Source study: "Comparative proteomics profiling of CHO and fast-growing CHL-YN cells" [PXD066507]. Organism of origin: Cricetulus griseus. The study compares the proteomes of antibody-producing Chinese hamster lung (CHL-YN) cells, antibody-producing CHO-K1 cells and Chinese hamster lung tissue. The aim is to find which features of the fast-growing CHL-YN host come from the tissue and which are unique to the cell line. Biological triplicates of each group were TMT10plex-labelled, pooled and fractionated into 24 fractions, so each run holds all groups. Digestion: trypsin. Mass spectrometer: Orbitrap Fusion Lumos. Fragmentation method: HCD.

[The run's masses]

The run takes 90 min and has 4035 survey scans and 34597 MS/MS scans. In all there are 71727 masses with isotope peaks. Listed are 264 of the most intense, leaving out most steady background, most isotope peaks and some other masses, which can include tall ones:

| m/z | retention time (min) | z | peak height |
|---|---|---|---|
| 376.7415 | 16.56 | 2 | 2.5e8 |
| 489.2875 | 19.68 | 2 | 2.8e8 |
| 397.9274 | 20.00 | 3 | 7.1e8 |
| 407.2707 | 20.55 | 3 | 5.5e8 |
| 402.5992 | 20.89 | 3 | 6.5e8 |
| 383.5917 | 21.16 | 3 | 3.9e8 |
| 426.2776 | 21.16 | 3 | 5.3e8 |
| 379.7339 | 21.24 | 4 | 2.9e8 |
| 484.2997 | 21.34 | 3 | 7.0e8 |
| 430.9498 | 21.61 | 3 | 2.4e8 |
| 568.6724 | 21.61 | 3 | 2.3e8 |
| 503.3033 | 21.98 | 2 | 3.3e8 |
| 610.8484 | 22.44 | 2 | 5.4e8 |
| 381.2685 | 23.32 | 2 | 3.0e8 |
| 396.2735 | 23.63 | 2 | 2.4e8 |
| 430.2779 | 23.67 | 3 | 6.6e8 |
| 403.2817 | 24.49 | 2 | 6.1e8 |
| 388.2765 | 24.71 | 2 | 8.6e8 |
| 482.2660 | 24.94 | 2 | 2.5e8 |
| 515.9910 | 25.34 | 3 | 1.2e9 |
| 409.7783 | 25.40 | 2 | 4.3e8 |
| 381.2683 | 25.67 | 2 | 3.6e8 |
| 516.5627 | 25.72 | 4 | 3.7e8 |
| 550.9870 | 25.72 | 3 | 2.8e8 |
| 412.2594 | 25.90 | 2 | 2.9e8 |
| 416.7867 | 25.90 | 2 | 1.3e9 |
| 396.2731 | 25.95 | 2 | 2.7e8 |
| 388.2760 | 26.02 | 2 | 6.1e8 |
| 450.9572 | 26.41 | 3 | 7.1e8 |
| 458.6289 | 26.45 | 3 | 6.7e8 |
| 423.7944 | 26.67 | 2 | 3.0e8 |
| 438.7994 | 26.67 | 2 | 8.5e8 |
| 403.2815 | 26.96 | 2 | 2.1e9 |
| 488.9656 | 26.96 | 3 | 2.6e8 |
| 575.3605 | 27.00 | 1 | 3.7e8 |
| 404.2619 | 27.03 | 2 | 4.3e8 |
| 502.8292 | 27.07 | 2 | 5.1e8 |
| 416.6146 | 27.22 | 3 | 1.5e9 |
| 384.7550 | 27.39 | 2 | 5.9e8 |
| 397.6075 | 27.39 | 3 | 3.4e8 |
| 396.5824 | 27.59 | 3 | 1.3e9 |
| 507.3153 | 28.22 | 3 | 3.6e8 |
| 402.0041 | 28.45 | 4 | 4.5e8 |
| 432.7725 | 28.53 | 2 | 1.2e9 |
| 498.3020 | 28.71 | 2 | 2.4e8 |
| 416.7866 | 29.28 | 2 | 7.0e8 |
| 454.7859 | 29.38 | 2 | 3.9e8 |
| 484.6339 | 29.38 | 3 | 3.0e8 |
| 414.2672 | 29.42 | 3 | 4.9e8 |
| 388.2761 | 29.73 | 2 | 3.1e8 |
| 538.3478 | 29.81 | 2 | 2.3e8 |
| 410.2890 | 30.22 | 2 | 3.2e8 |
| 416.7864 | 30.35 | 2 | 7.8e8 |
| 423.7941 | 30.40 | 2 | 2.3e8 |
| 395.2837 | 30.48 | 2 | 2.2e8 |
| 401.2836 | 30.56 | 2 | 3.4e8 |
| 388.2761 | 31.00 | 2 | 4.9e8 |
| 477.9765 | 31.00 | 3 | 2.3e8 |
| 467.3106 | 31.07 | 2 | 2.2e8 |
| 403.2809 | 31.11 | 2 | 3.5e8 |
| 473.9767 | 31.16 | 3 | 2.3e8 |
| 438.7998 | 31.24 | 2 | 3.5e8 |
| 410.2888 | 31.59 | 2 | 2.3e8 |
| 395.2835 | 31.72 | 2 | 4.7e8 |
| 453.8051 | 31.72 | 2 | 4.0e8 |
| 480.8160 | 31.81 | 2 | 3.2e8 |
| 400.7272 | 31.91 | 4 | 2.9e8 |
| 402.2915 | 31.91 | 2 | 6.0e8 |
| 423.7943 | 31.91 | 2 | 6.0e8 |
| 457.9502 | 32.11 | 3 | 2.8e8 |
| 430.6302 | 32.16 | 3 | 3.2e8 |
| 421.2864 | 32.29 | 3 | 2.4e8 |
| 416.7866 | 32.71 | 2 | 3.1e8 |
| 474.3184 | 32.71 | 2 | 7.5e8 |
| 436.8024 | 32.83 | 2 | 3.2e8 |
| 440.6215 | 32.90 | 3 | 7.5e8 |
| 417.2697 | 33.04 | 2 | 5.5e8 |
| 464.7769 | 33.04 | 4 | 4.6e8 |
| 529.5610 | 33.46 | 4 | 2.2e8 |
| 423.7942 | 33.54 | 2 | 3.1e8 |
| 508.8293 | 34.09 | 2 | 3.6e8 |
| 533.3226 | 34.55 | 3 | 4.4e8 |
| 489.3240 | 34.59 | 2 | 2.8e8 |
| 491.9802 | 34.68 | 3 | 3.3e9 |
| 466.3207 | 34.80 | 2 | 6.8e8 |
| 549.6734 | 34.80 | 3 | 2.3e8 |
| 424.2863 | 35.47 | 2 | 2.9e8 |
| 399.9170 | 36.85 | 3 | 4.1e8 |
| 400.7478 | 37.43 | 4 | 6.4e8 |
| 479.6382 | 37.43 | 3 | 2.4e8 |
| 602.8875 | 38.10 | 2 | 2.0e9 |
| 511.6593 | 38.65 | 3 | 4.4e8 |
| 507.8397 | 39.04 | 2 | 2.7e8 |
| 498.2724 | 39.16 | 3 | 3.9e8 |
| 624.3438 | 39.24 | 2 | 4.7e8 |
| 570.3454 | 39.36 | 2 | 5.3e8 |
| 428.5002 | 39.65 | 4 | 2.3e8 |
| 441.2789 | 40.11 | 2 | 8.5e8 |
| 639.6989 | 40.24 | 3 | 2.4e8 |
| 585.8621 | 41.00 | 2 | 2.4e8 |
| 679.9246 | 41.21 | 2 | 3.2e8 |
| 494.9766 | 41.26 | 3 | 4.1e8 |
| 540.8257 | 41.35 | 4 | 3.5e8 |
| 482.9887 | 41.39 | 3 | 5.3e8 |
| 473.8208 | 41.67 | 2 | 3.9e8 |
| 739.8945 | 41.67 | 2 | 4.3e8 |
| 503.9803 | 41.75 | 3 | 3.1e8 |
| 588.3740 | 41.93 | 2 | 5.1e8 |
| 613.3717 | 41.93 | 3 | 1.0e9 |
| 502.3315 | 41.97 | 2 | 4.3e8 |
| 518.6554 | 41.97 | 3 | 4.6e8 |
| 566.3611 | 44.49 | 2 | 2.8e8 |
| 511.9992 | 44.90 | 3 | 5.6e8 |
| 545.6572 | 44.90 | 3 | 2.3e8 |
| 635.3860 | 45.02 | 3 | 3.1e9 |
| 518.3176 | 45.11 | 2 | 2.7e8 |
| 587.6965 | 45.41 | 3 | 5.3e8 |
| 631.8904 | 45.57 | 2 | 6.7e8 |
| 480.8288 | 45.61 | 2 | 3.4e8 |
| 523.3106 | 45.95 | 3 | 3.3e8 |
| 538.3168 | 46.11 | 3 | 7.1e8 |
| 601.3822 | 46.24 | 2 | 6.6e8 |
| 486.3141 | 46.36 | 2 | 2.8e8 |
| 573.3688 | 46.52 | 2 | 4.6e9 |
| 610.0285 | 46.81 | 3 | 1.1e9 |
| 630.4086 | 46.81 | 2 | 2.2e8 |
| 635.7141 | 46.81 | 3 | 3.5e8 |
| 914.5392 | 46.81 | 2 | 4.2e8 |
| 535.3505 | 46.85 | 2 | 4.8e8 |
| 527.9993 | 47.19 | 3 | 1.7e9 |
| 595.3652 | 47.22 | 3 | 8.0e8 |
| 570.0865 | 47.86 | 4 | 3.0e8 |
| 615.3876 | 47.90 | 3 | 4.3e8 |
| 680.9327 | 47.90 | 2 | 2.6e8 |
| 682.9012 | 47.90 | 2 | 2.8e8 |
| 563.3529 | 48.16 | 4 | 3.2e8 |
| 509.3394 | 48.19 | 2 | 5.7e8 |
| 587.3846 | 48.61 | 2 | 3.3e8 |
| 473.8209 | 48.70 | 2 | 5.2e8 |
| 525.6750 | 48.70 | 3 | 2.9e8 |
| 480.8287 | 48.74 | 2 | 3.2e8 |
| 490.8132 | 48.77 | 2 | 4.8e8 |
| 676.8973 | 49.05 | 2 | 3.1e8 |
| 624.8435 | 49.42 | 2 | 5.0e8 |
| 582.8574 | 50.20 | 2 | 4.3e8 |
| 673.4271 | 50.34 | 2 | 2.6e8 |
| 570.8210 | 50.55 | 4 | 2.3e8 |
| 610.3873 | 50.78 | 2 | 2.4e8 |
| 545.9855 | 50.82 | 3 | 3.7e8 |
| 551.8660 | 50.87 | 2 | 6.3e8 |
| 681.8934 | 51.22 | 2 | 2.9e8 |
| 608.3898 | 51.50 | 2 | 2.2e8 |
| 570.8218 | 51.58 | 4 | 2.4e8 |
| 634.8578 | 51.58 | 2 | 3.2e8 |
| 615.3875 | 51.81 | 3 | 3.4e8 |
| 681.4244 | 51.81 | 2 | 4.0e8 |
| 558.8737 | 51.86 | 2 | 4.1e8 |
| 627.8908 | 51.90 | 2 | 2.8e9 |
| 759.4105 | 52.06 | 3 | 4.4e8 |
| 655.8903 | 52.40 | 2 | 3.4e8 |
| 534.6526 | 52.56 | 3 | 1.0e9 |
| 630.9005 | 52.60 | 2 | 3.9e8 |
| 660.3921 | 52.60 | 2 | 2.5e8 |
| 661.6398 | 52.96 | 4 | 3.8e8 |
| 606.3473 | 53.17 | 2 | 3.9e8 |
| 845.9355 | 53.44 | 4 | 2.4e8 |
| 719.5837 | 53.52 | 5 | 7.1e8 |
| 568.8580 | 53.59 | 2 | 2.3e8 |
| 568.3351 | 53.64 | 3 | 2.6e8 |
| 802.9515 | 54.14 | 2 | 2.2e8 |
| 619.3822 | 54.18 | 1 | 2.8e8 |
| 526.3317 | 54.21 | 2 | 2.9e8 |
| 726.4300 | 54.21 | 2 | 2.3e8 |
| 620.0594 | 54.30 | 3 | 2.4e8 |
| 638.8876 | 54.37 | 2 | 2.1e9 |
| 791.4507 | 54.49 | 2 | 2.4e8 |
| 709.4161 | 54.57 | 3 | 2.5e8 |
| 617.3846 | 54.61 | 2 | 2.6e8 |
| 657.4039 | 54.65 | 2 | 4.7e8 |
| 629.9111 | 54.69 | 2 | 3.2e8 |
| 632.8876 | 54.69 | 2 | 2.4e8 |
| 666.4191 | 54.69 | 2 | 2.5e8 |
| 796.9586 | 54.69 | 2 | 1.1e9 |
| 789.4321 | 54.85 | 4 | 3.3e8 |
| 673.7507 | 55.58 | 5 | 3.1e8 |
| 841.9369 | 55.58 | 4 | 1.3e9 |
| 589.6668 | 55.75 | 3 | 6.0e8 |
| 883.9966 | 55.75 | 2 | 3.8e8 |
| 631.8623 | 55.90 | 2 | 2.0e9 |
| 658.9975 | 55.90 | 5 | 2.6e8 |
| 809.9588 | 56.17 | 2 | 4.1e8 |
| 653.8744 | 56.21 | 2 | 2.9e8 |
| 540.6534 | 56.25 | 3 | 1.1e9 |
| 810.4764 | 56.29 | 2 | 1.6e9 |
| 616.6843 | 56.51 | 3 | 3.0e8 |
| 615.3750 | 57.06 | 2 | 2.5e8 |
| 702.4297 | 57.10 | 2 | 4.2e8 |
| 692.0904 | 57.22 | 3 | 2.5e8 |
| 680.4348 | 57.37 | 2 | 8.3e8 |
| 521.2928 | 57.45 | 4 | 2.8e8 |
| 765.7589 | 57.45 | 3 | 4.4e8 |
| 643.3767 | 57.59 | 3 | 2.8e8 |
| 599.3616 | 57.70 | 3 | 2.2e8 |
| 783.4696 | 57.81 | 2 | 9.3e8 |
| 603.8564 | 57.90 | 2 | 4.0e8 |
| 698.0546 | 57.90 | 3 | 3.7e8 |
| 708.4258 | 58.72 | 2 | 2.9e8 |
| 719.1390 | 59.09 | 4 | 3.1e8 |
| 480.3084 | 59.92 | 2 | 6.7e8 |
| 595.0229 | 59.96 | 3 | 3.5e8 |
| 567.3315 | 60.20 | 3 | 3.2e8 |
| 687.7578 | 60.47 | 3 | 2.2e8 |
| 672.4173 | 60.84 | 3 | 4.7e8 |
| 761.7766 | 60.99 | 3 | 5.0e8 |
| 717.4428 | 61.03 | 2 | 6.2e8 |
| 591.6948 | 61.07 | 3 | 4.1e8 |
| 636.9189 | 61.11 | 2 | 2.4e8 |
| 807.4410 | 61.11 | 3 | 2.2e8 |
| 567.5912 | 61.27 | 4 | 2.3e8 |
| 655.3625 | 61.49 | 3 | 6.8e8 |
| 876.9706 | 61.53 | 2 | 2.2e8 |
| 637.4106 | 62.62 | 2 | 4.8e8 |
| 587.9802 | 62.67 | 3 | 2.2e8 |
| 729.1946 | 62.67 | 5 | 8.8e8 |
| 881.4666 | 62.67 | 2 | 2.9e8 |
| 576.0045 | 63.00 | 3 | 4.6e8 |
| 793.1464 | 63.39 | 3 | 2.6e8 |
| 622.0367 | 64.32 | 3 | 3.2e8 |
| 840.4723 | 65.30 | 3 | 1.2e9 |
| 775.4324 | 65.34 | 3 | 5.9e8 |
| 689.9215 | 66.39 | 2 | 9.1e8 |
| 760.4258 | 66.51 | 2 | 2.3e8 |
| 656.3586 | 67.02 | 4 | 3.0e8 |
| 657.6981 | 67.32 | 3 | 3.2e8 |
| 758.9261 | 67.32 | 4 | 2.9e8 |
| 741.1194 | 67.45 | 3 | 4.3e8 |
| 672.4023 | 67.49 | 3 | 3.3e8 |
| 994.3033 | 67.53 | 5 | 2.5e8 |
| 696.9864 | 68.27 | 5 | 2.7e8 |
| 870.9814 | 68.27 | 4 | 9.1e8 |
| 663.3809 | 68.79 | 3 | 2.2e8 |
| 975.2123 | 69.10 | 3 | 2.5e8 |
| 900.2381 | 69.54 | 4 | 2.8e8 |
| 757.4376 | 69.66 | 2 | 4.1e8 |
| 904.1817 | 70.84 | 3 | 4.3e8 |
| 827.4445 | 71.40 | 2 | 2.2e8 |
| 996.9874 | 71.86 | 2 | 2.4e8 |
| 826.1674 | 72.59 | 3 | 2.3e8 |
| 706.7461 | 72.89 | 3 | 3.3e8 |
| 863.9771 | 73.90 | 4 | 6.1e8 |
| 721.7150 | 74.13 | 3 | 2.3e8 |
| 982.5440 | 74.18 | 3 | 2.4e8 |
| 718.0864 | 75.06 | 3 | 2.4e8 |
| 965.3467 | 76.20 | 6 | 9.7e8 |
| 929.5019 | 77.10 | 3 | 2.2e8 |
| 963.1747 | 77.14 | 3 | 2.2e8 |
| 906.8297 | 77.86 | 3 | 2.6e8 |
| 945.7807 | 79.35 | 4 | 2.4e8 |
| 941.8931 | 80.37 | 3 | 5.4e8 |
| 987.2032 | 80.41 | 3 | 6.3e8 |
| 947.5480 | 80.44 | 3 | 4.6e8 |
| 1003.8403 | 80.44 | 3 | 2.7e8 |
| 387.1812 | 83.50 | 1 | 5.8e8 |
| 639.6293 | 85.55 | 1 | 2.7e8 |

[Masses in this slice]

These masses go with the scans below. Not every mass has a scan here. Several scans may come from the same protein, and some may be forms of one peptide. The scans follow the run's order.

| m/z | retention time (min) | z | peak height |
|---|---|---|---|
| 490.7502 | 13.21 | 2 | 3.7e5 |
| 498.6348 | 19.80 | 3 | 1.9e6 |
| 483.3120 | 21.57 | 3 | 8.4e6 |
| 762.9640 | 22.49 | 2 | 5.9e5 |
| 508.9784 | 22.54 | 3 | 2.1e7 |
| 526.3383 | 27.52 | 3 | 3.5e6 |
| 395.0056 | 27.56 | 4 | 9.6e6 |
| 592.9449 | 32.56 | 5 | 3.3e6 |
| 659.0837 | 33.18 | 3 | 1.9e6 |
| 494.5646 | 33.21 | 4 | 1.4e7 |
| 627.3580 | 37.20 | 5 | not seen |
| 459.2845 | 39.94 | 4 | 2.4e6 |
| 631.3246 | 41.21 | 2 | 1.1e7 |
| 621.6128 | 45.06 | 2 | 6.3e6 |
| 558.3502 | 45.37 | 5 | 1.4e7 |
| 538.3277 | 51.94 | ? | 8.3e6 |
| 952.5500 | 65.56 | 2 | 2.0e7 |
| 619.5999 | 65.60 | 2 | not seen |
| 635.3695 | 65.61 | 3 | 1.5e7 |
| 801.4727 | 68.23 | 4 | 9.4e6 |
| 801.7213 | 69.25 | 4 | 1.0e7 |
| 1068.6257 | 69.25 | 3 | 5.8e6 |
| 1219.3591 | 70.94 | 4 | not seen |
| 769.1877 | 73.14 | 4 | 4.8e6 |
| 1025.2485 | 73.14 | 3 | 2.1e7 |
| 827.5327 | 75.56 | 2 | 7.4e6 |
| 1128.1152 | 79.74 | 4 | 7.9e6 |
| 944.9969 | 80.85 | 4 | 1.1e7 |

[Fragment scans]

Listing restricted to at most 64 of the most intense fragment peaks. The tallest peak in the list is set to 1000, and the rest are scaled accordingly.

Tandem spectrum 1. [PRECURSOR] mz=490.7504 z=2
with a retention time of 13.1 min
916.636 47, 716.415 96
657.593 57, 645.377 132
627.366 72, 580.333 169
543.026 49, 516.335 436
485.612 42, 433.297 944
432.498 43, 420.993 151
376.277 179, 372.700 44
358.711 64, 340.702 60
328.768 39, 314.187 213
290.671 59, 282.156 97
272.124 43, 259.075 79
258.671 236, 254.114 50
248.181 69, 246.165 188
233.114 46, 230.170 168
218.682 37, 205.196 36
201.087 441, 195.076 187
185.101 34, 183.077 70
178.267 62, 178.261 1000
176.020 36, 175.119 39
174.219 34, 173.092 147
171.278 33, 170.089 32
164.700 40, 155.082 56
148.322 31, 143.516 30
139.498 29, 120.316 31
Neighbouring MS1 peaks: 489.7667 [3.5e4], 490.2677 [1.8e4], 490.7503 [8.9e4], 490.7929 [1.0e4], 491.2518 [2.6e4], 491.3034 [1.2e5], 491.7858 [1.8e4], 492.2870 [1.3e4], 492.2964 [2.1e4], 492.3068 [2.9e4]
Peptide: none found

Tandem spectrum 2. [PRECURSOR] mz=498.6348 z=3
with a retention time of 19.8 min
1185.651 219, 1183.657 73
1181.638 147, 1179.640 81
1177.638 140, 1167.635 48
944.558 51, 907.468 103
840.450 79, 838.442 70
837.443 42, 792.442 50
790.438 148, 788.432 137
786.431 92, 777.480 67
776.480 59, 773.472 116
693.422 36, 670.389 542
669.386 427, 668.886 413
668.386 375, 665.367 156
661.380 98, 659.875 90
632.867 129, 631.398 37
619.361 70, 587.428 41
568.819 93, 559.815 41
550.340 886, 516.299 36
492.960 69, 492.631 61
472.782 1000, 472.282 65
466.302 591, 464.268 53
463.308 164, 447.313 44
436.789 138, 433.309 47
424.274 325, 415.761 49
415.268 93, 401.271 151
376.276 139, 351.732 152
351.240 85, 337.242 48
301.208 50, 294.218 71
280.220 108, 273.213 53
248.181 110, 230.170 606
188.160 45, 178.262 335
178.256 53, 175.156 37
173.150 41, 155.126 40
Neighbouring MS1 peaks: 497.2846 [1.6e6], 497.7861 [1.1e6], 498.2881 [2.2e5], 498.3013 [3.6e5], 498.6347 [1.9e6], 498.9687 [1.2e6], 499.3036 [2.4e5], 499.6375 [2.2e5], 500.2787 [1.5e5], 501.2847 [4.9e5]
Peptide: (tmt)-K(tmt)NQN(deam)SSK(tmt)
Confidence in the match: 95%
Could also be: (tmt)-K(tmt)N(deam)QNSSK(tmt) (5%)
Source protein: Protein DEK (A0A8C2LGP8)
Assigned peaks for the first candidate: 376.28: y1, 463.31: y2, 550.34: y3, 665.37: y4, 907.47: y6, 587.43: b1, 294.22: b1 2+, 351.24: b2 2+, 415.27: b3 2+, 944.56: b4, 472.78: b4 2+, 516.30: b5 2+, 559.82: b6 2+, 464.27: b4-NH3 2+, 492.63: precursor-H2O 3+, 492.96: precursor-NH3 3+, 230.17: intact tag

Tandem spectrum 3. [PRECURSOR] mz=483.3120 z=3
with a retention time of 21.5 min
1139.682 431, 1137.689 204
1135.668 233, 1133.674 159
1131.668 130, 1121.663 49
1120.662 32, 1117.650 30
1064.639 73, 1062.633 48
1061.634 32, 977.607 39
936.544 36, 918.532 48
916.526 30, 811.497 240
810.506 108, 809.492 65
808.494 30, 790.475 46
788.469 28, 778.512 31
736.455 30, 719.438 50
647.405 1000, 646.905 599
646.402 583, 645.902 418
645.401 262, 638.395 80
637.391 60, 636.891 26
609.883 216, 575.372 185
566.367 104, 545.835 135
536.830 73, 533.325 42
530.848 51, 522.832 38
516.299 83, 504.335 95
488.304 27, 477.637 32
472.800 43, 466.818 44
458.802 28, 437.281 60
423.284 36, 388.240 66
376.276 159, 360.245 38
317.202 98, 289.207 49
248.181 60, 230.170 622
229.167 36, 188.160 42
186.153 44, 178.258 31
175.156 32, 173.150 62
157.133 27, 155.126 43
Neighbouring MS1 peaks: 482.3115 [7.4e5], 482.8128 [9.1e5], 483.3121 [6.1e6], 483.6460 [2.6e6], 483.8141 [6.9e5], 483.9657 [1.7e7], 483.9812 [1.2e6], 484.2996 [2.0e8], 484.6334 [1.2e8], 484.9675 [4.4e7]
Peptide: (tmt)-SAQK(tmt)AQK(tmt)
Confidence in the match: 99%
Source protein: Elongation factor 1-alpha 1 (EEF1A1, P62629)
Assigned peaks: 376.28: y1, 504.34: y2, 575.37: y3, 466.82: y4 2+, 530.85: y5 2+, 566.37: y6 2+, 317.20: b1, 388.24: b2, 516.30: b3, 437.28: b4 2+, 472.80: b5 2+, 536.83: b6 2+, 289.21: a1, 360.25: a2, 488.30: a3, 477.64: precursor-NH3 3+, 230.17: intact tag

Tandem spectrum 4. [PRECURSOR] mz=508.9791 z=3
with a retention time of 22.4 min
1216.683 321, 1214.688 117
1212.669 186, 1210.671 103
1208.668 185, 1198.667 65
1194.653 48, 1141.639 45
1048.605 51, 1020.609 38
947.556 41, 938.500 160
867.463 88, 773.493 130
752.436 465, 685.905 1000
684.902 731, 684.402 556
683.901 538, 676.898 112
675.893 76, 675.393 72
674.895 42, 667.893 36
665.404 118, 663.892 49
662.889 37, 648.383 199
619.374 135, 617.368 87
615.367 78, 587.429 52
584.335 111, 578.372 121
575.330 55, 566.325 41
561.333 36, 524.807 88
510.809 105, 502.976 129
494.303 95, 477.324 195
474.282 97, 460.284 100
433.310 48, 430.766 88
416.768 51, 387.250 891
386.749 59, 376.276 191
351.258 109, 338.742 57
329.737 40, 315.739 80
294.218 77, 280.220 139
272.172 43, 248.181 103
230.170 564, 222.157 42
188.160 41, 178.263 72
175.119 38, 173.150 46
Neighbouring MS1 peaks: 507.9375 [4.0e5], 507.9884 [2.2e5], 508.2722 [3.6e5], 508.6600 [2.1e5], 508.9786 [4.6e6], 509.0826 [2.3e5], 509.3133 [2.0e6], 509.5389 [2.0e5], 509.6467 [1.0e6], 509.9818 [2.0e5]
Peptide: (tmt)-K(tmt)ADSSTTK(tmt)
Confidence in the match: 99%
Source protein: Protein DEK (A0A8C2LGP8)
Assigned peaks: 376.28: y1, 477.32: y2, 578.37: y3, 665.40: y4, 752.44: y5, 867.46: y6, 938.50: y7, 587.43: b1, 294.22: b1 2+, 329.74: b2 2+, 773.49: b3, 387.25: b3 2+, 430.77: b4 2+, 947.56: b5, 474.28: b5 2+, 1048.61: b6, 524.81: b6 2+, 575.33: b7 2+, 648.38: y4-NH3, 566.33: b7-H2O 2+, 1020.61: a6, 502.98: precursor-H2O 3+, 230.17: intact tag

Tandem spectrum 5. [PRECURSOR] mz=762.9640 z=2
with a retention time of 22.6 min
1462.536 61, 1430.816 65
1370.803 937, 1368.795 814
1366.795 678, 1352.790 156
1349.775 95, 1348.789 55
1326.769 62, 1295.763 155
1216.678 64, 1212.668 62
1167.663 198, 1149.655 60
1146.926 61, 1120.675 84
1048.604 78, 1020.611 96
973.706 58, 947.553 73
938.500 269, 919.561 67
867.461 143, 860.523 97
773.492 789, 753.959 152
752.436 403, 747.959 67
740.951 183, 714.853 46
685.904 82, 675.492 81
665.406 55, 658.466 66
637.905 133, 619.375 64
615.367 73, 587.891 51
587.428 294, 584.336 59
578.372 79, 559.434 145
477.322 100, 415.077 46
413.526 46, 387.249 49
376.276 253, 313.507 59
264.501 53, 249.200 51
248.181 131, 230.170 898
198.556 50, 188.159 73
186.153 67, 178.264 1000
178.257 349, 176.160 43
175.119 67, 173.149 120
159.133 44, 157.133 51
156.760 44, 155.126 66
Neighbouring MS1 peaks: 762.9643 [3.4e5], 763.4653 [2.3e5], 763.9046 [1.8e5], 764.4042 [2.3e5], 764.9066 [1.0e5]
The same neutral mass as scan 4, at another charge and at about the same time. Shared peaks include scan 4's b6, y1, y2, y3, y4, y5, y6 and y7.
Peptide: (tmt)-K(tmt)ADSSTTK(tmt)
Confidence in the match: 99%
Source protein: Protein DEK (A0A8C2LGP8)
Assigned peaks: 376.28: y1, 477.32: y2, 578.37: y3, 665.41: y4, 752.44: y5, 867.46: y6, 938.50: y7, 587.43: b1, 658.47: b2, 773.49: b3, 860.52: b4, 947.55: b5, 1048.60: b6, 1149.66: b7, 559.43: a1, 919.56: a5, 1020.61: a6, 753.96: precursor-H2O 2+, 230.17: intact tag

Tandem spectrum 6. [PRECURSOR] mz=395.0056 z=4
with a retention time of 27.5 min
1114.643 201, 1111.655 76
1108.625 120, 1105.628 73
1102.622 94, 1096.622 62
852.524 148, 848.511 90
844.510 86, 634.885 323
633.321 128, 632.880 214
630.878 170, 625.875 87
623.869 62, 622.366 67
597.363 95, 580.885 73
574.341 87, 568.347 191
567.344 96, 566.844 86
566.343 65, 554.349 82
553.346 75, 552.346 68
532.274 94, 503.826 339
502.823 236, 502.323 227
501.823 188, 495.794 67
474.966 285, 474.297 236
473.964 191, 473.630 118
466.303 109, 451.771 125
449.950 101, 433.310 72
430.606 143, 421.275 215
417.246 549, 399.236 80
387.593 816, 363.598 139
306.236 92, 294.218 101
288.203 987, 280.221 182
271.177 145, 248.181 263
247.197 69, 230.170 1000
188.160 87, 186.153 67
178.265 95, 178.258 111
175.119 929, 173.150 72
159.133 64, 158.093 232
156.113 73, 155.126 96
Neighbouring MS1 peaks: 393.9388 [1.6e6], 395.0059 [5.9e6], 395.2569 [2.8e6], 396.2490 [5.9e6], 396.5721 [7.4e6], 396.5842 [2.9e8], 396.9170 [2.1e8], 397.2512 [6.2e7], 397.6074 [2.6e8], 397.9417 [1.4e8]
Peptide: (tmt)-K(tmt)K(tmt)TDELR
Confidence in the match: 99%
Source protein: Protein DEK (A0A8C2LGP8)
Assigned peaks: 175.12: y1, 288.20: y2, 417.25: y3, 532.27: y4, 633.32: y5, 495.79: y6 2+, 294.22: b1 2+, 580.89: b4 2+, 387.59: b4 3+, 430.61: b5 3+, 158.09: y1-NH3, 271.18: y2-NH3, 399.24: y3-H2O, 574.34: internal-K(tmt)TD, 230.17: intact tag

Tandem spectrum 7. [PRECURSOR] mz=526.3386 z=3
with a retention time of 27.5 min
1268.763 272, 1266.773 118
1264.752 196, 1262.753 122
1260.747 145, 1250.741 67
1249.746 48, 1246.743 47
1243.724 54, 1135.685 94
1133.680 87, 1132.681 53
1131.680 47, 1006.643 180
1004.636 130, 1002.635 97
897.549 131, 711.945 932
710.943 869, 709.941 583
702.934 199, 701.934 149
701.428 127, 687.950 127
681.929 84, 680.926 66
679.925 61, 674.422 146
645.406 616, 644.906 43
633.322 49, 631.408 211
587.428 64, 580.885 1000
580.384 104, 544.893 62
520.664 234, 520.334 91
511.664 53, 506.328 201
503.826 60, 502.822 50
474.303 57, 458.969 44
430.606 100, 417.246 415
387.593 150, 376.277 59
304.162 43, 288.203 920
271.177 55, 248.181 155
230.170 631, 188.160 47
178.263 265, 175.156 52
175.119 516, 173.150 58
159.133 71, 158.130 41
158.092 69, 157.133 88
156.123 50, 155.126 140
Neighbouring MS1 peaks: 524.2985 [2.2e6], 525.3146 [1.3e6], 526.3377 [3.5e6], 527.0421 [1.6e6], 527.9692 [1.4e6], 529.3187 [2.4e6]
Same neutral mass as scan 6, in a different charge state and at about the same time. Shared peaks include scan 6's b4 2+, y1, y2, y3 and y5.
Peptide: (tmt)-K(tmt)K(tmt)TDELR
Confidence in the match: 98%
Source protein: Protein DEK (A0A8C2LGP8)
Assigned peaks: 175.12: y1, 288.20: y2, 417.25: y3, 633.32: y5, 587.43: b1, 580.89: b4 2+, 645.41: b5 2+, 158.09: y1-NH3, 271.18: y2-NH3, 520.33: precursor-H2O 3+, 520.66: precursor-NH3 3+, 230.17: intact tag

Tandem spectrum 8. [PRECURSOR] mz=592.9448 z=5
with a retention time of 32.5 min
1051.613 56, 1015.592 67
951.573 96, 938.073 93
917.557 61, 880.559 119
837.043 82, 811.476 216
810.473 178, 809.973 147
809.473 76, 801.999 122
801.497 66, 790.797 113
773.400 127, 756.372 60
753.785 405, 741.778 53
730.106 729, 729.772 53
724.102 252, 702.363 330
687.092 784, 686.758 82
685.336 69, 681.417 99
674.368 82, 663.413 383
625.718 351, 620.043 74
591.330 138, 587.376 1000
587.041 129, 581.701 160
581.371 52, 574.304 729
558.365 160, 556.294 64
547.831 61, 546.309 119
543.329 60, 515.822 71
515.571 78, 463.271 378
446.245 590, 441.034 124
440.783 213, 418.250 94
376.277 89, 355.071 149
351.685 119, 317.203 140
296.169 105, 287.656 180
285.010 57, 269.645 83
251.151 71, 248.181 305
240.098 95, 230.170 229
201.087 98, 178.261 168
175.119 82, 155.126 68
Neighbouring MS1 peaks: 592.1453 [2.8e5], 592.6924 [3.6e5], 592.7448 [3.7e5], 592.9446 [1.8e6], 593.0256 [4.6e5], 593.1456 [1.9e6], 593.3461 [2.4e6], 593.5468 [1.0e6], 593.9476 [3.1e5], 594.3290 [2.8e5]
Peptide: unassigned

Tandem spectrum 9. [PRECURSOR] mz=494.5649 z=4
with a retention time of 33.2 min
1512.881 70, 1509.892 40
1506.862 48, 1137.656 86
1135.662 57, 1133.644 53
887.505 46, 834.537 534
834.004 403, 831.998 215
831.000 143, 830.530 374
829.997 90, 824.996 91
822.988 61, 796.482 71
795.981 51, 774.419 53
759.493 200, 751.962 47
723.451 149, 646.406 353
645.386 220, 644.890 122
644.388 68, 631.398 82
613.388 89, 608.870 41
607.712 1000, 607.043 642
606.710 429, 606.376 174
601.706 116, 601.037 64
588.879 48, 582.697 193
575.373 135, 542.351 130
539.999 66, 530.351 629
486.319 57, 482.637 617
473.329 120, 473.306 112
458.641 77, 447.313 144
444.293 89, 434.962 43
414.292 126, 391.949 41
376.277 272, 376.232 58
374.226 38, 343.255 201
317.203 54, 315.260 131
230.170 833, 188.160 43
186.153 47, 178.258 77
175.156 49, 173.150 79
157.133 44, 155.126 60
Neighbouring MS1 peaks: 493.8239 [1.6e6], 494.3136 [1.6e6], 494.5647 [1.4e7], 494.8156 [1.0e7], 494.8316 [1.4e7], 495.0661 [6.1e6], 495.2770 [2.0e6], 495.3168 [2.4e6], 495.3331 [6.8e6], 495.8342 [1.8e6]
Peptide: (tmt)-SGK(tmt)K(tmt)LEDGPK(tmt)
Confidence in the match: 99%
Source protein: Elongation factor 1-alpha 1 (EEF1A1, P62629)
Assigned peaks: 376.28: y1, 473.33: y2, 530.35: y3, 774.42: y5, 887.51: y6, 317.20: b1, 374.23: b2, 444.29: b6 3+, 723.45: b7 2+, 482.64: b7 3+, 751.96: b8 2+, 230.17: intact tag

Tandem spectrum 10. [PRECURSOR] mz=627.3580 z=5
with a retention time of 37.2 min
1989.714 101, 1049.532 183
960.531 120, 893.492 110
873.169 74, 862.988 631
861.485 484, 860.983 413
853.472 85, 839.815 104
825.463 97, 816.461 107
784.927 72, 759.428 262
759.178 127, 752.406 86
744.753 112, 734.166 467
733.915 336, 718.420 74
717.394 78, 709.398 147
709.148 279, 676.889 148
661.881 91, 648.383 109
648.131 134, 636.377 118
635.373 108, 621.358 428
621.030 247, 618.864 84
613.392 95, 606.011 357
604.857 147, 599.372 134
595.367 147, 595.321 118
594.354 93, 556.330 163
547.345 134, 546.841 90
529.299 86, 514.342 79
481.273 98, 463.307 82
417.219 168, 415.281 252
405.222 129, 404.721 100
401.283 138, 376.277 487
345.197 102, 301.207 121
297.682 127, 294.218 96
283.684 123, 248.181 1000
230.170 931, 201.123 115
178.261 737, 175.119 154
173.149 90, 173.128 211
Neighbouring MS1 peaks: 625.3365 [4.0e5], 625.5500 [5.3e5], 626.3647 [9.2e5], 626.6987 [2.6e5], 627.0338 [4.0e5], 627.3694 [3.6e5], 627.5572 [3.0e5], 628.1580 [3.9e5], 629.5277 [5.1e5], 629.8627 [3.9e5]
Peptide: no peptide assigned

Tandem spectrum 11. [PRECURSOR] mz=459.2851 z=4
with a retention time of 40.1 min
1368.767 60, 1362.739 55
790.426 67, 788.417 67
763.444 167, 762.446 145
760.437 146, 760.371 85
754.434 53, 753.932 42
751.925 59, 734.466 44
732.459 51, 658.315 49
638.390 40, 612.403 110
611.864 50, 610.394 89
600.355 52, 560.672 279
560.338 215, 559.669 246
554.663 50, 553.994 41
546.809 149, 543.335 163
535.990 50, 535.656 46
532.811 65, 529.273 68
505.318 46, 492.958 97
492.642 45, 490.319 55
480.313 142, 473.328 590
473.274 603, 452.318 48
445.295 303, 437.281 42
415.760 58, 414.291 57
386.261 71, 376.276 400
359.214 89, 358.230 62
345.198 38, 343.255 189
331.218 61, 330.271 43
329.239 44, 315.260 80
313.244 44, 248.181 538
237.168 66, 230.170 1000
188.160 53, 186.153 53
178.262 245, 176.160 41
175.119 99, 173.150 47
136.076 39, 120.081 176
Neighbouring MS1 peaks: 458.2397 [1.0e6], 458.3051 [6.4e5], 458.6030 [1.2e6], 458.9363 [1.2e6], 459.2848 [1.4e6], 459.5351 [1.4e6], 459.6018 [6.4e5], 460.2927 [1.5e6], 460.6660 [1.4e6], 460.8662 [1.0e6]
Peptide: (tmt)-ENK(tmt)DFIRPK(tmt)
Confidence in the match: 99%
Source protein: Serine/threonine-protein kinase DCLK1 (Dclk1, A0A8C2LTW4)
Assigned peaks: 376.28: y1, 473.33: y2, 237.17: y2 2+, 445.30: y5 2+, 492.64: y8 3+, 359.21: b1, 415.76: b3 2+, 473.27: b4 2+, 546.81: b5 2+, 612.40: y3-NH3, 331.22: a1, 120.08: imm. F, 230.17: intact tag

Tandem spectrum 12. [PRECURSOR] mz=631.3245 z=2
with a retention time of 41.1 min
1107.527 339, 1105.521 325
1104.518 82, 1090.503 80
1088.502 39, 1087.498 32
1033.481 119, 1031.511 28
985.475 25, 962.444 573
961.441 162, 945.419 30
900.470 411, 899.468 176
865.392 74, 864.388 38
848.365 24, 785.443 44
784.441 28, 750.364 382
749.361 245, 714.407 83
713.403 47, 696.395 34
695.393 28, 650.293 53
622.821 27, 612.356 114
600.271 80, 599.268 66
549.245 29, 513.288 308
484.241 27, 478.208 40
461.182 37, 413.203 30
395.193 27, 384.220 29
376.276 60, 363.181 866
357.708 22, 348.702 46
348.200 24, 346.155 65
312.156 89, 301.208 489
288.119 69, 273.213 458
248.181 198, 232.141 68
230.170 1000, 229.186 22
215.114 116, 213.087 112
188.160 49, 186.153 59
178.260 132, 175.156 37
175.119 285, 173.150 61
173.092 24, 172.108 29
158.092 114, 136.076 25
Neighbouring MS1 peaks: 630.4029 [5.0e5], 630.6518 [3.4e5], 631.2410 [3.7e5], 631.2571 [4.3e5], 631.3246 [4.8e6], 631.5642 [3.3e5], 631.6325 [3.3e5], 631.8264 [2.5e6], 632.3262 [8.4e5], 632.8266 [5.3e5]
Peptide: (tmt)-APDVTADMGR
Confidence in the match: 99%
Source protein: alpha-mannosidase (I79_003606, G3H0F1)
Assigned peaks: 175.12: y1, 232.14: y2, 363.18: y3, 478.21: y4, 549.25: y5, 650.29: y6, 749.36: y7, 864.39: y8, 961.44: y9, 301.21: b1, 513.29: b3, 612.36: b4, 713.40: b5, 784.44: b6, 899.47: b7, 158.09: y1-NH3, 215.11: y2-NH3, 346.16: y3-NH3, 461.18: y4-NH3, 695.39: b5-H2O, 273.21: a1, 173.09: internal-TA, 213.09: internal-PD, 288.12: internal-TAD, 312.16: internal-PDV, 413.20: internal-PDVT, 484.24: internal-PDVTA, 599.27: internal-PDVTAD, 230.17: intact tag

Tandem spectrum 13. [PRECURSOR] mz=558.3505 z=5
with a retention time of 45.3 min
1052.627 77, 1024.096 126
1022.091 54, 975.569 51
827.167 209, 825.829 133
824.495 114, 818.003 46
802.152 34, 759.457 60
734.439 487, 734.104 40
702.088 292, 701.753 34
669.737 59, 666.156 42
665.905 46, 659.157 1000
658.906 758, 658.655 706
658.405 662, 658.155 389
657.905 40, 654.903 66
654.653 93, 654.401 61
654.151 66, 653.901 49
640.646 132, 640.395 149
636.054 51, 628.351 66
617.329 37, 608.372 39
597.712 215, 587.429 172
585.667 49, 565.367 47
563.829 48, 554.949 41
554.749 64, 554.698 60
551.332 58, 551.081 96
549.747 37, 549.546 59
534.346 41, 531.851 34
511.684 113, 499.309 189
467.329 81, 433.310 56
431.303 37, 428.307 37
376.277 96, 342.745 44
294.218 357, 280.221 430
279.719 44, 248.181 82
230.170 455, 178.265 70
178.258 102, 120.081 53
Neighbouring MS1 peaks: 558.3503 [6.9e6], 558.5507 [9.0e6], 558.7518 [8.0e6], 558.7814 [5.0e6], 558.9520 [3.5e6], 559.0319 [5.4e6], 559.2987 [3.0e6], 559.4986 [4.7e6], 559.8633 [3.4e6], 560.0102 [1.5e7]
Peptide: (tmt)-K(tmt)PPTDEELK(tmt)ETVK(tmt)K(tmt)
Confidence in the match: 99%
Source protein: Protein DEK (A0A8C2LGP8)
Assigned peaks: 376.28: y1, 467.33: y4 2+, 531.85: y5 2+, 511.68: y7 3+, 554.70: y8 3+, 597.71: y9 3+, 636.05: y10 3+, 669.74: y11 3+, 1052.63: y12 2+, 702.09: y12 3+, 734.44: y13 3+, 587.43: b1, 294.22: b1 2+, 342.75: b2 2+, 499.31: b5 2+, 563.83: b6 2+, 628.35: b7 2+, 554.75: precursor-H2O 5+, 554.95: precursor-NH3 5+, 230.17: intact tag

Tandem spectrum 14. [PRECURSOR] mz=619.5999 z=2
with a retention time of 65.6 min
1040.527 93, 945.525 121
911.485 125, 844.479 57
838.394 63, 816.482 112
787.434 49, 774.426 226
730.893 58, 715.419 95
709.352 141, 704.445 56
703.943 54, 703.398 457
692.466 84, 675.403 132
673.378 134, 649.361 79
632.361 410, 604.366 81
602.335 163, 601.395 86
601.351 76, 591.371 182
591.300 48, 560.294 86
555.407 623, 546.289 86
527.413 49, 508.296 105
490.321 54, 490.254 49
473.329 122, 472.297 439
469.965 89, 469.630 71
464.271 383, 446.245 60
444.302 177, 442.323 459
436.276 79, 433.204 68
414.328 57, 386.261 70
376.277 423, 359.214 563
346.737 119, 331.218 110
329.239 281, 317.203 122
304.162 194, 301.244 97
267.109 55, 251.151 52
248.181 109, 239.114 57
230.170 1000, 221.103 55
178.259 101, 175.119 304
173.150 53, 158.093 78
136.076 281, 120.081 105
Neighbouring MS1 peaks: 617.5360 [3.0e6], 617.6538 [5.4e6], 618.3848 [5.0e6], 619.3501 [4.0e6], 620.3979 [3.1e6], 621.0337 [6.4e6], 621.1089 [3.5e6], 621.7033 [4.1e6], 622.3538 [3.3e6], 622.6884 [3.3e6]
Peptide: unidentified

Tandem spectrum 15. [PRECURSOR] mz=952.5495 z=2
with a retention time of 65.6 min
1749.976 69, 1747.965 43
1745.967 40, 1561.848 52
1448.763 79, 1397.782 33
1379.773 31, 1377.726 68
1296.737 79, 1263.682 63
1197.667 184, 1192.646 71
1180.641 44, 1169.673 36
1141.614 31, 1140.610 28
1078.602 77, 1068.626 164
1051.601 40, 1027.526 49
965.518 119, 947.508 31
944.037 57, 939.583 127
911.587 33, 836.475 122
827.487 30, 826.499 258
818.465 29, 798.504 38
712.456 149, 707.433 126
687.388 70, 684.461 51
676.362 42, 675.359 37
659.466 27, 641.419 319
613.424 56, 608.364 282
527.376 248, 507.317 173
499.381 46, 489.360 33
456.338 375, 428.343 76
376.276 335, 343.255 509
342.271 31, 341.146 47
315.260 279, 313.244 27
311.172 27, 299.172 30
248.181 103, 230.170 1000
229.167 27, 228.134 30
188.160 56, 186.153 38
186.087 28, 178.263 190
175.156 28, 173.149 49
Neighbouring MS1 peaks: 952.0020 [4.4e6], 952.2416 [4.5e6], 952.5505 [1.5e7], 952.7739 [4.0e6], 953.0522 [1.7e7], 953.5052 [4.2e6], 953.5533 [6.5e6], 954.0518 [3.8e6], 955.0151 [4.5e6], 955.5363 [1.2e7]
Peptide: (tmt)-LLANANLEEVTMK(tmt)
Confidence in the match: 99%
Source protein: Protein DEK (A0A8C2LGP8)
Assigned peaks: 376.28: y1, 507.32: y2, 608.36: y3, 707.43: y4, 836.48: y5, 965.52: y6, 1078.60: y7, 1192.65: y8, 1263.68: y9, 1377.73: y10, 1448.76: y11, 1561.85: y12, 343.26: b1, 456.34: b2, 527.38: b3, 641.42: b4, 712.46: b5, 826.50: b6, 939.58: b7, 1068.63: b8, 1197.67: b9, 1296.74: b10, 1397.78: b11, 818.47: y5-H2O, 947.51: y6-H2O, 1051.60: b8-NH3, 1180.64: b9-NH3, 1379.77: b11-H2O, 315.26: a1, 428.34: a2, 499.38: a3, 613.42: a4, 684.46: a5, 798.50: a6, 911.59: a7, 1169.67: a9, 944.04: precursor-NH3 2+, 186.09: internal-AN, 228.13: internal-NL, 299.17: internal-LAN, 230.17: intact tag

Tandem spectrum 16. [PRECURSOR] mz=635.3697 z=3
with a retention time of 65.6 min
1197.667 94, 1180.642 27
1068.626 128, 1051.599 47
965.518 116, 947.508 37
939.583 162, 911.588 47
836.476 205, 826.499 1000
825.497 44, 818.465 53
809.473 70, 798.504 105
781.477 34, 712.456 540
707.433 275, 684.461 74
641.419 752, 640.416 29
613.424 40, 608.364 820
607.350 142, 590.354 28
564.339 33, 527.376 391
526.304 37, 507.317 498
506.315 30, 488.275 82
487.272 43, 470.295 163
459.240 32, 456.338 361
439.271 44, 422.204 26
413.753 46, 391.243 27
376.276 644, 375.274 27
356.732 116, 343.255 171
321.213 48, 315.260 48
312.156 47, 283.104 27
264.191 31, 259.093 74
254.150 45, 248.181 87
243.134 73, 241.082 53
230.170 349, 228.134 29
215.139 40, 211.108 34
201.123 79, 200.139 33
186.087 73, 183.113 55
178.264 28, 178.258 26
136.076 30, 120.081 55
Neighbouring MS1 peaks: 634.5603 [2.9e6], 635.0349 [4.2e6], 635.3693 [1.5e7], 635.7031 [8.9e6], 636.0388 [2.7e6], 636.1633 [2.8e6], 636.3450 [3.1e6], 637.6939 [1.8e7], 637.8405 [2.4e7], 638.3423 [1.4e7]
The same neutral mass as scan 15, at another charge and at about the same time. The peaks in common include that scan's b8, b9, y1, y2, y3, y4, y5 and y6.
Peptide: (tmt)-LLANANLEEVTMK(tmt)
Confidence in the match: 99%
Source protein: Protein DEK (A0A8C2LGP8)
Assigned peaks: 376.28: y1, 507.32: y2, 608.36: y3, 707.43: y4, 836.48: y5, 965.52: y6, 343.26: b1, 456.34: b2, 527.38: b3, 641.42: b4, 712.46: b5, 826.50: b6, 939.58: b7, 1068.63: b8, 1197.67: b9, 590.35: y3-H2O, 818.47: y5-H2O, 947.51: y6-H2O, 809.47: b6-NH3, 1051.60: b8-NH3, 1180.64: b9-NH3, 315.26: a1, 613.42: a4, 684.46: a5, 798.50: a6, 911.59: a7, 183.11: internal-VT-H2O, 186.09: internal-AN, 200.14: internal-NL-CO, 201.12: internal-VT, 215.14: internal-LE-CO, 228.13: internal-NL, 241.08: internal-EE-H2O, 243.13: internal-LE, 259.09: internal-EE, 230.17: intact tag

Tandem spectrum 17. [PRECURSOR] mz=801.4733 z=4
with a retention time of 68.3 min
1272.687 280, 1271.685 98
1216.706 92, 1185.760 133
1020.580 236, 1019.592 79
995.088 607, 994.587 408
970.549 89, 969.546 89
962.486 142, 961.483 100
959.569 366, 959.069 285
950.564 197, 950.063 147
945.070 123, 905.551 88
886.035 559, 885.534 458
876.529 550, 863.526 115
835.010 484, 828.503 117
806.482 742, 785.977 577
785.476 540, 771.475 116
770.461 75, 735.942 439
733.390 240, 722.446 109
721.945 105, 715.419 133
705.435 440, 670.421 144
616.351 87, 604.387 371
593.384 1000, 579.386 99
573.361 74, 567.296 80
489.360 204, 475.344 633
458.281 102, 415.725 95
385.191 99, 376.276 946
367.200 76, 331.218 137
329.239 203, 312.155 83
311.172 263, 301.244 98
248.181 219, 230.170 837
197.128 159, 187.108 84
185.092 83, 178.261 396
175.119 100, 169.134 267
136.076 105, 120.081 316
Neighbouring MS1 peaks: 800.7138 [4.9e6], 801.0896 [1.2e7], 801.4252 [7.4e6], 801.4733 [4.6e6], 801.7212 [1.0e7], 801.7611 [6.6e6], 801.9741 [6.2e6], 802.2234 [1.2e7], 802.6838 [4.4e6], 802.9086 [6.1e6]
Peptide: (tmt)-VETGVLK(tmt)PGMVVTFAPVNVTTEVK(tmt)
Confidence in the match: 99%
Source protein: Elongation factor 1-alpha 1 (EEF1A1, P62629)
Assigned peaks: 376.28: y1, 475.34: y2, 604.39: y3, 705.44: y4, 806.48: y5, 905.55: y6, 1019.59: y7, 329.24: b1, 458.28: b2, 616.35: b4, 715.42: b5, 828.50: b6, 1185.76: b7, 593.38: b7 2+, 670.42: b9 2+, 735.94: b10 2+, 785.48: b11 2+, 835.01: b12 2+, 885.53: b13 2+, 959.07: b14 2+, 994.59: b15 2+, 876.53: b13-H2O 2+, 950.06: b14-H2O 2+, 950.56: b14-NH3 2+, 301.24: a1, 169.13: internal-PV-CO, 197.13: internal-PV, 311.17: internal-PVN, 385.19: internal-PGMV, 120.08: imm. F, 230.17: intact tag, 785.98: b11 2+ 13C, 886.04: b13 2+ 13C, 959.57: b14 2+ 13C, 995.09: b15 2+ 13C
Probably co-isolated: (tmt)-VPFC(cam)PMVGSEVYSTEIK(tmt) [z=3] - 489.36: y2, 573.36: b3, 733.39: b4, 961.48: b6, 969.55: y6

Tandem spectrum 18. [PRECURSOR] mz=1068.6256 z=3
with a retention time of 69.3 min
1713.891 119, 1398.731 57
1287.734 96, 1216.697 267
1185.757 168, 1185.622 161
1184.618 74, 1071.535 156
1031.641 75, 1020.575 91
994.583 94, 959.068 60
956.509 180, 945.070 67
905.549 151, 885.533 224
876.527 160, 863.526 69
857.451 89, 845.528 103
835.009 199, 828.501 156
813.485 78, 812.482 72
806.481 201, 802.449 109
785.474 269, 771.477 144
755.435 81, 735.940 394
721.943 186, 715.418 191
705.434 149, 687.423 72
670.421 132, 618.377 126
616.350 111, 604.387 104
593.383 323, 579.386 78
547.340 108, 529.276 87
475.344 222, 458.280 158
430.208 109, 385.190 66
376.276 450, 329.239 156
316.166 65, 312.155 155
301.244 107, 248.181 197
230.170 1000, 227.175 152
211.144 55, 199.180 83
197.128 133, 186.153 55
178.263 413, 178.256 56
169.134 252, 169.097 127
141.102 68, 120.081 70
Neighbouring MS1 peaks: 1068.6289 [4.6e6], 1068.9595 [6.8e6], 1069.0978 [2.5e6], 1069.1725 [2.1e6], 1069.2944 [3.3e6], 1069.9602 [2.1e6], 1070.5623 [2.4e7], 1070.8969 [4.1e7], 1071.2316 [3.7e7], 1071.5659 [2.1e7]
Relative to scan 17, the neutral mass is about 0.99 Da heavier. Shared peaks include scan 17's b14 2+, b15 2+, y1, y2, y3, y4, y5 and y6. Moved by the same mass: that scan's y7 to 1020.58.
Peptide: (tmt)-VETGVLK(tmt)PGMVVTFAPVN(deam)VTTEVK(tmt)
Confidence in the match: 99%
Source protein: Elongation factor 1-alpha 1 (EEF1A1, P62629)
Assigned peaks: 376.28: y1, 475.34: y2, 604.39: y3, 705.43: y4, 806.48: y5, 905.55: y6, 1020.58: y7, 1216.70: y9, 1287.73: y10, 329.24: b1, 458.28: b2, 616.35: b4, 715.42: b5, 828.50: b6, 1185.76: b7, 593.38: b7 2+, 670.42: b9 2+, 735.94: b10 2+, 785.47: b11 2+, 835.01: b12 2+, 885.53: b13 2+, 959.07: b14 2+, 994.58: b15 2+, 687.42: y4-H2O, 876.53: b13-H2O 2+, 301.24: a1, 141.10: internal-AP-CO, 169.10: internal-AP, 169.13: internal-PV-CO, 197.13: internal-PV, 312.16: internal-PVN(deam), 316.17: internal-FAP, 385.19: internal-PGMV, 120.08: imm. F, 230.17: intact tag

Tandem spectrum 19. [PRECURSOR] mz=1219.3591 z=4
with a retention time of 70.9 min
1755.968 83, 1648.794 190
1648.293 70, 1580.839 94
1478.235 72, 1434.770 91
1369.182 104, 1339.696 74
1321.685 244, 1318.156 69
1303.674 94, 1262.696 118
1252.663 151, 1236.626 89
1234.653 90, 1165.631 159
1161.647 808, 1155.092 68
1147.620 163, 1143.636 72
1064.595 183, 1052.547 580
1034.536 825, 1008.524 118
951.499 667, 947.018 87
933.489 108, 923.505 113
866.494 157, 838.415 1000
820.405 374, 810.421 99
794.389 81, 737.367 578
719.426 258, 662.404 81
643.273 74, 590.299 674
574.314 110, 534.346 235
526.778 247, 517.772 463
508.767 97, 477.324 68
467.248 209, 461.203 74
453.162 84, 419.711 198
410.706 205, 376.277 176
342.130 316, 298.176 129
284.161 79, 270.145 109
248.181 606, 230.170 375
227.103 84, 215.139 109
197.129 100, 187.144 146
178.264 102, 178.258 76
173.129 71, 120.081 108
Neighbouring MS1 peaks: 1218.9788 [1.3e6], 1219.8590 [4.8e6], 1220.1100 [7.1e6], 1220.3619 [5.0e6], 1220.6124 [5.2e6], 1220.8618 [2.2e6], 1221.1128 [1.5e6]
Peptide: unassigned

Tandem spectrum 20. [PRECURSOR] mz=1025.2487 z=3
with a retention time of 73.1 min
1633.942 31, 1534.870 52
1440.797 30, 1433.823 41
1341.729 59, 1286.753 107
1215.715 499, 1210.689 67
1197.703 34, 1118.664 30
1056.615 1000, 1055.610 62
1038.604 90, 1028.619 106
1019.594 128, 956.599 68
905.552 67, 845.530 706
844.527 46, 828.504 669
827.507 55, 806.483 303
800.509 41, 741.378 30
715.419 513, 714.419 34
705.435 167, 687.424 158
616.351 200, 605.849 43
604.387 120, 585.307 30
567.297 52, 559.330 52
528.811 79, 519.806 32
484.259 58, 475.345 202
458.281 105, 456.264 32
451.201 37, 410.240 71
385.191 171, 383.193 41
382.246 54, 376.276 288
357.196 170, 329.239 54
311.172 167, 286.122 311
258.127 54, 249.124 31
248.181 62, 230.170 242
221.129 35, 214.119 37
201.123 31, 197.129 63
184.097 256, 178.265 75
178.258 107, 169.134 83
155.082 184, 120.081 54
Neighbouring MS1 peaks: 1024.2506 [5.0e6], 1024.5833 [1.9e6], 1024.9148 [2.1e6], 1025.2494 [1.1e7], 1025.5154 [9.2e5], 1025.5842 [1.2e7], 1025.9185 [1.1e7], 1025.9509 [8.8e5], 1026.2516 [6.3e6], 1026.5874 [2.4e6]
Relative to scan 17, the neutral mass is about 129.14 Da lighter. Shared peaks include that scan's b6, y1, y2, y3, y4, y5, y6 and y7. Shifted by that mass, divided by the ion's charge: that scan's b7 to 1056.62, b7 2+ to 528.81, b9 2+ to 605.85.
Peptide: (tmt)-VETGVLK(succ)PGMVVTFAPVNVTTEVK(tmt)
Confidence in the match: 90%
Source protein: Elongation factor 1-alpha 1 (EEF1A1, P62629)
Assigned peaks: 376.28: y1, 475.35: y2, 604.39: y3, 705.44: y4, 806.48: y5, 905.55: y6, 1019.59: y7, 1118.66: y8, 1215.72: y9, 1286.75: y10, 1433.82: y11, 1534.87: y12, 1633.94: y13, 329.24: b1, 458.28: b2, 559.33: b3, 616.35: b4, 715.42: b5, 828.50: b6, 1056.62: b7, 528.81: b7 2+, 1210.69: b9, 605.85: b9 2+, 1341.73: b10, 1440.80: b11, 687.42: y4-H2O, 1197.70: y9-H2O, 1038.60: b7-H2O, 519.81: b7-H2O 2+, 800.51: a6, 1028.62: a7, 155.08: internal-PG, 169.13: internal-PV-CO, 197.13: internal-PV, 201.12: internal-VT, 214.12: internal-VN, 221.13: internal-TF-CO, 249.12: internal-TF, 286.12: internal-PGM, 311.17: internal-PVN, 383.19: internal-K(succ)PG, 385.19: internal-PGMV, 410.24: internal-PVNV, 484.26: internal-PGMVV, 585.31: internal-PGMVVT, 120.08: imm. F, 230.17: intact tag

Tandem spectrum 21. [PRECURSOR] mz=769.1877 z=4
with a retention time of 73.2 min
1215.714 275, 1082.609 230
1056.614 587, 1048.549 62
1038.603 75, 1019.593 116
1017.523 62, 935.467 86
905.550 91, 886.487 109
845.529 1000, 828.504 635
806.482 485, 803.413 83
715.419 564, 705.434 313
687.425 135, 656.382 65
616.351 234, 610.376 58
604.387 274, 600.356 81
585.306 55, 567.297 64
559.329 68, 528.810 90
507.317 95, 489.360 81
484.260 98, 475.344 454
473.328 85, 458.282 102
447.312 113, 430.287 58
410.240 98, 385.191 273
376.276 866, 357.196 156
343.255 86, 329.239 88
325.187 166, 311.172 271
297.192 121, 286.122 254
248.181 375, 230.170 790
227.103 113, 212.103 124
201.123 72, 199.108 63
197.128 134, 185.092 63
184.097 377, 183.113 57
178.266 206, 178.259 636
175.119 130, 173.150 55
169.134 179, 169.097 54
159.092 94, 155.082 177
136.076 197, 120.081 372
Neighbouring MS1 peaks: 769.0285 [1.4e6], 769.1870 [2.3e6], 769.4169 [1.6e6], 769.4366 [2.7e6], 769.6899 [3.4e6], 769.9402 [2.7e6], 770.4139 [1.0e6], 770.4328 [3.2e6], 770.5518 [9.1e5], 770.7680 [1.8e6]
Same neutral mass as scan 20, at another charge and at about the same time. The peaks in common include that scan's y1, y2, y3, y4, y5, y6, y7 and y9.
Peptide: (tmt)-VETGVLK(succ)PGMVVTFAPVNVTTEVK(tmt)
Confidence in the match: 90%
Source protein: Elongation factor 1-alpha 1 (EEF1A1, P62629)
Assigned peaks: 376.28: y1, 475.34: y2, 604.39: y3, 705.43: y4, 806.48: y5, 905.55: y6, 1019.59: y7, 1215.71: y9, 329.24: b1, 458.28: b2, 559.33: b3, 616.35: b4, 715.42: b5, 828.50: b6, 1056.61: b7, 528.81: b7 2+, 687.43: y4-H2O, 1038.60: b7-H2O, 430.29: a2, 155.08: internal-PG, 169.10: internal-AP, 169.13: internal-PV-CO, 183.11: internal-VT-H2O, 197.13: internal-PV, 201.12: internal-VT, 286.12: internal-PGM, 311.17: internal-PVN, 385.19: internal-PGMV, 410.24: internal-PVNV, 484.26: internal-PGMVV, 585.31: internal-PGMVVT, 120.08: imm. F, 230.17: intact tag

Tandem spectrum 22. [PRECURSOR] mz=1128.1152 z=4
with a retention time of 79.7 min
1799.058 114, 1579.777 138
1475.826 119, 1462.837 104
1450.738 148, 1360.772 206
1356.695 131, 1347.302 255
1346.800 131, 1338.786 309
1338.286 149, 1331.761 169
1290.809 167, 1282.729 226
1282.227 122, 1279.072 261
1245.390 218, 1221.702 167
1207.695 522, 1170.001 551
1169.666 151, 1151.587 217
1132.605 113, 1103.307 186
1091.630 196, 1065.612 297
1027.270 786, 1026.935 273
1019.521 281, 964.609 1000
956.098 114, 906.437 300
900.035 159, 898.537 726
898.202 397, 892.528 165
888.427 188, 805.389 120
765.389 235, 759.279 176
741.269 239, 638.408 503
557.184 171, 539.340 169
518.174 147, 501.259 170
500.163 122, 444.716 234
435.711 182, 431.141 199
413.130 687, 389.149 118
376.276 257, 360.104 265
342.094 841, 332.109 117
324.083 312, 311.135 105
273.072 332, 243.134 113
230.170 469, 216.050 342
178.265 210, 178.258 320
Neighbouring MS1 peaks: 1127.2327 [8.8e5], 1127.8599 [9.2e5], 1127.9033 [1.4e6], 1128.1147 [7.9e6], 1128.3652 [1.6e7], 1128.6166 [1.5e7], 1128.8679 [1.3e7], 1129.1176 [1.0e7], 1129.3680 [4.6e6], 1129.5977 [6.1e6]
Peptide: (tmt)-DGSASGTTLLEALDC(cam)ILPPTRPTDK(succ)PLRLPLQDVYK(tmt)
Confidence in the match: 35%
Could also be: something unlisted (65%)
Source protein: Elongation factor 1-alpha 1 (EEF1A1, P62629), if the peptide is right
Assigned peaks: 376.28: y1, 539.34: y2, 638.41: y3, 1091.63: y7, 1799.06: y12, 900.04: y12 2+, 1282.23: y19 2+, 805.39: b7, 906.44: b8, 1019.52: b9, 1132.61: b10, 888.43: b8-H2O, 230.17: intact tag, 1282.73: y19 2+ 13C

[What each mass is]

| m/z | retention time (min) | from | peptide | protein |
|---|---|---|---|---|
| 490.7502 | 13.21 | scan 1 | no label | - |
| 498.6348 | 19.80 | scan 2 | (tmt)-K(tmt)NQN(deam)SSK(tmt) (site uncertain) | Protein DEK (A0A8C2LGP8) |
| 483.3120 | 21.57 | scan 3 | (tmt)-SAQK(tmt)AQK(tmt) | EEF1A1 |
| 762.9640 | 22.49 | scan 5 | (tmt)-K(tmt)ADSSTTK(tmt) | Protein DEK (A0A8C2LGP8) |
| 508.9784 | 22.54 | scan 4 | (tmt)-K(tmt)ADSSTTK(tmt) | Protein DEK (A0A8C2LGP8) |
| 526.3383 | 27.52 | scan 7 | (tmt)-K(tmt)K(tmt)TDELR | Protein DEK (A0A8C2LGP8) |
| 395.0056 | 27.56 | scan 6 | (tmt)-K(tmt)K(tmt)TDELR | Protein DEK (A0A8C2LGP8) |
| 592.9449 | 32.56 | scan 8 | no label | - |
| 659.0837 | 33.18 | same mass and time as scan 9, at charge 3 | (tmt)-SGK(tmt)K(tmt)LEDGPK(tmt) | EEF1A1 |
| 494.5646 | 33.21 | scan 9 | (tmt)-SGK(tmt)K(tmt)LEDGPK(tmt) | EEF1A1 |
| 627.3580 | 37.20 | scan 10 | no label | - |
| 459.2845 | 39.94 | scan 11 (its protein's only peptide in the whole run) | (tmt)-ENK(tmt)DFIRPK(tmt) | Dclk1 (rests on one peptide) |
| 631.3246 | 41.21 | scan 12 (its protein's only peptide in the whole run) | (tmt)-APDVTADMGR | alpha-mannosidase (G3H0F1) (rests on one peptide) |
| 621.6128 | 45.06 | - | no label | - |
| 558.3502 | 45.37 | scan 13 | (tmt)-K(tmt)PPTDEELK(tmt)ETVK(tmt)K(tmt) | Protein DEK (A0A8C2LGP8) |
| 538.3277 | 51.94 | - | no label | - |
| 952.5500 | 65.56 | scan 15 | (tmt)-LLANANLEEVTMK(tmt) | Protein DEK (A0A8C2LGP8) |
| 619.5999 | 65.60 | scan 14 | no label | - |
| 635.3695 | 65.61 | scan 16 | (tmt)-LLANANLEEVTMK(tmt) | Protein DEK (A0A8C2LGP8) |
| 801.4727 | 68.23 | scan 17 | (tmt)-VETGVLK(tmt)PGMVVTFAPVNVTTEVK(tmt) | EEF1A1 |
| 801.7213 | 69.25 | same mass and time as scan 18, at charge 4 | (tmt)-VETGVLK(tmt)PGMVVTFAPVN(deam)VTTEVK(tmt) | EEF1A1 |
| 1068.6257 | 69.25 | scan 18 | (tmt)-VETGVLK(tmt)PGMVVTFAPVN(deam)VTTEVK(tmt) | EEF1A1 |
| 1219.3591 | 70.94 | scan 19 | no label | - |
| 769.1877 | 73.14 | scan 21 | (tmt)-VETGVLK(succ)PGMVVTFAPVNVTTEVK(tmt) | EEF1A1 |
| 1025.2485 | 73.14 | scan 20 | (tmt)-VETGVLK(succ)PGMVVTFAPVNVTTEVK(tmt) | EEF1A1 |
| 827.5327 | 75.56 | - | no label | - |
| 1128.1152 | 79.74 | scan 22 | (tmt)-DGSASGTTLLEALDC(cam)ILPPTRPTDK(succ)PLRLPLQDVYK(tmt) (only a guess) | EEF1A1, if the peptide is right |
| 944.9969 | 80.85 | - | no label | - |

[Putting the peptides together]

- Scans 2, 4, 5, 6, 7, 13, 15 and 16: 5 peptides of Protein DEK (A0A8C2LGP8). These scans cover residues 101-107, 285-299 and 319-345 of its 385 residues.
- Scans 3, 9, 17, 18, 20 and 21: 3 peptides of Elongation factor 1-alpha 1 (EEF1A1, P62629). These scans cover residues 267-290, 383-392 and 454-460 of its 462 residues. Scan 22 may belong here too.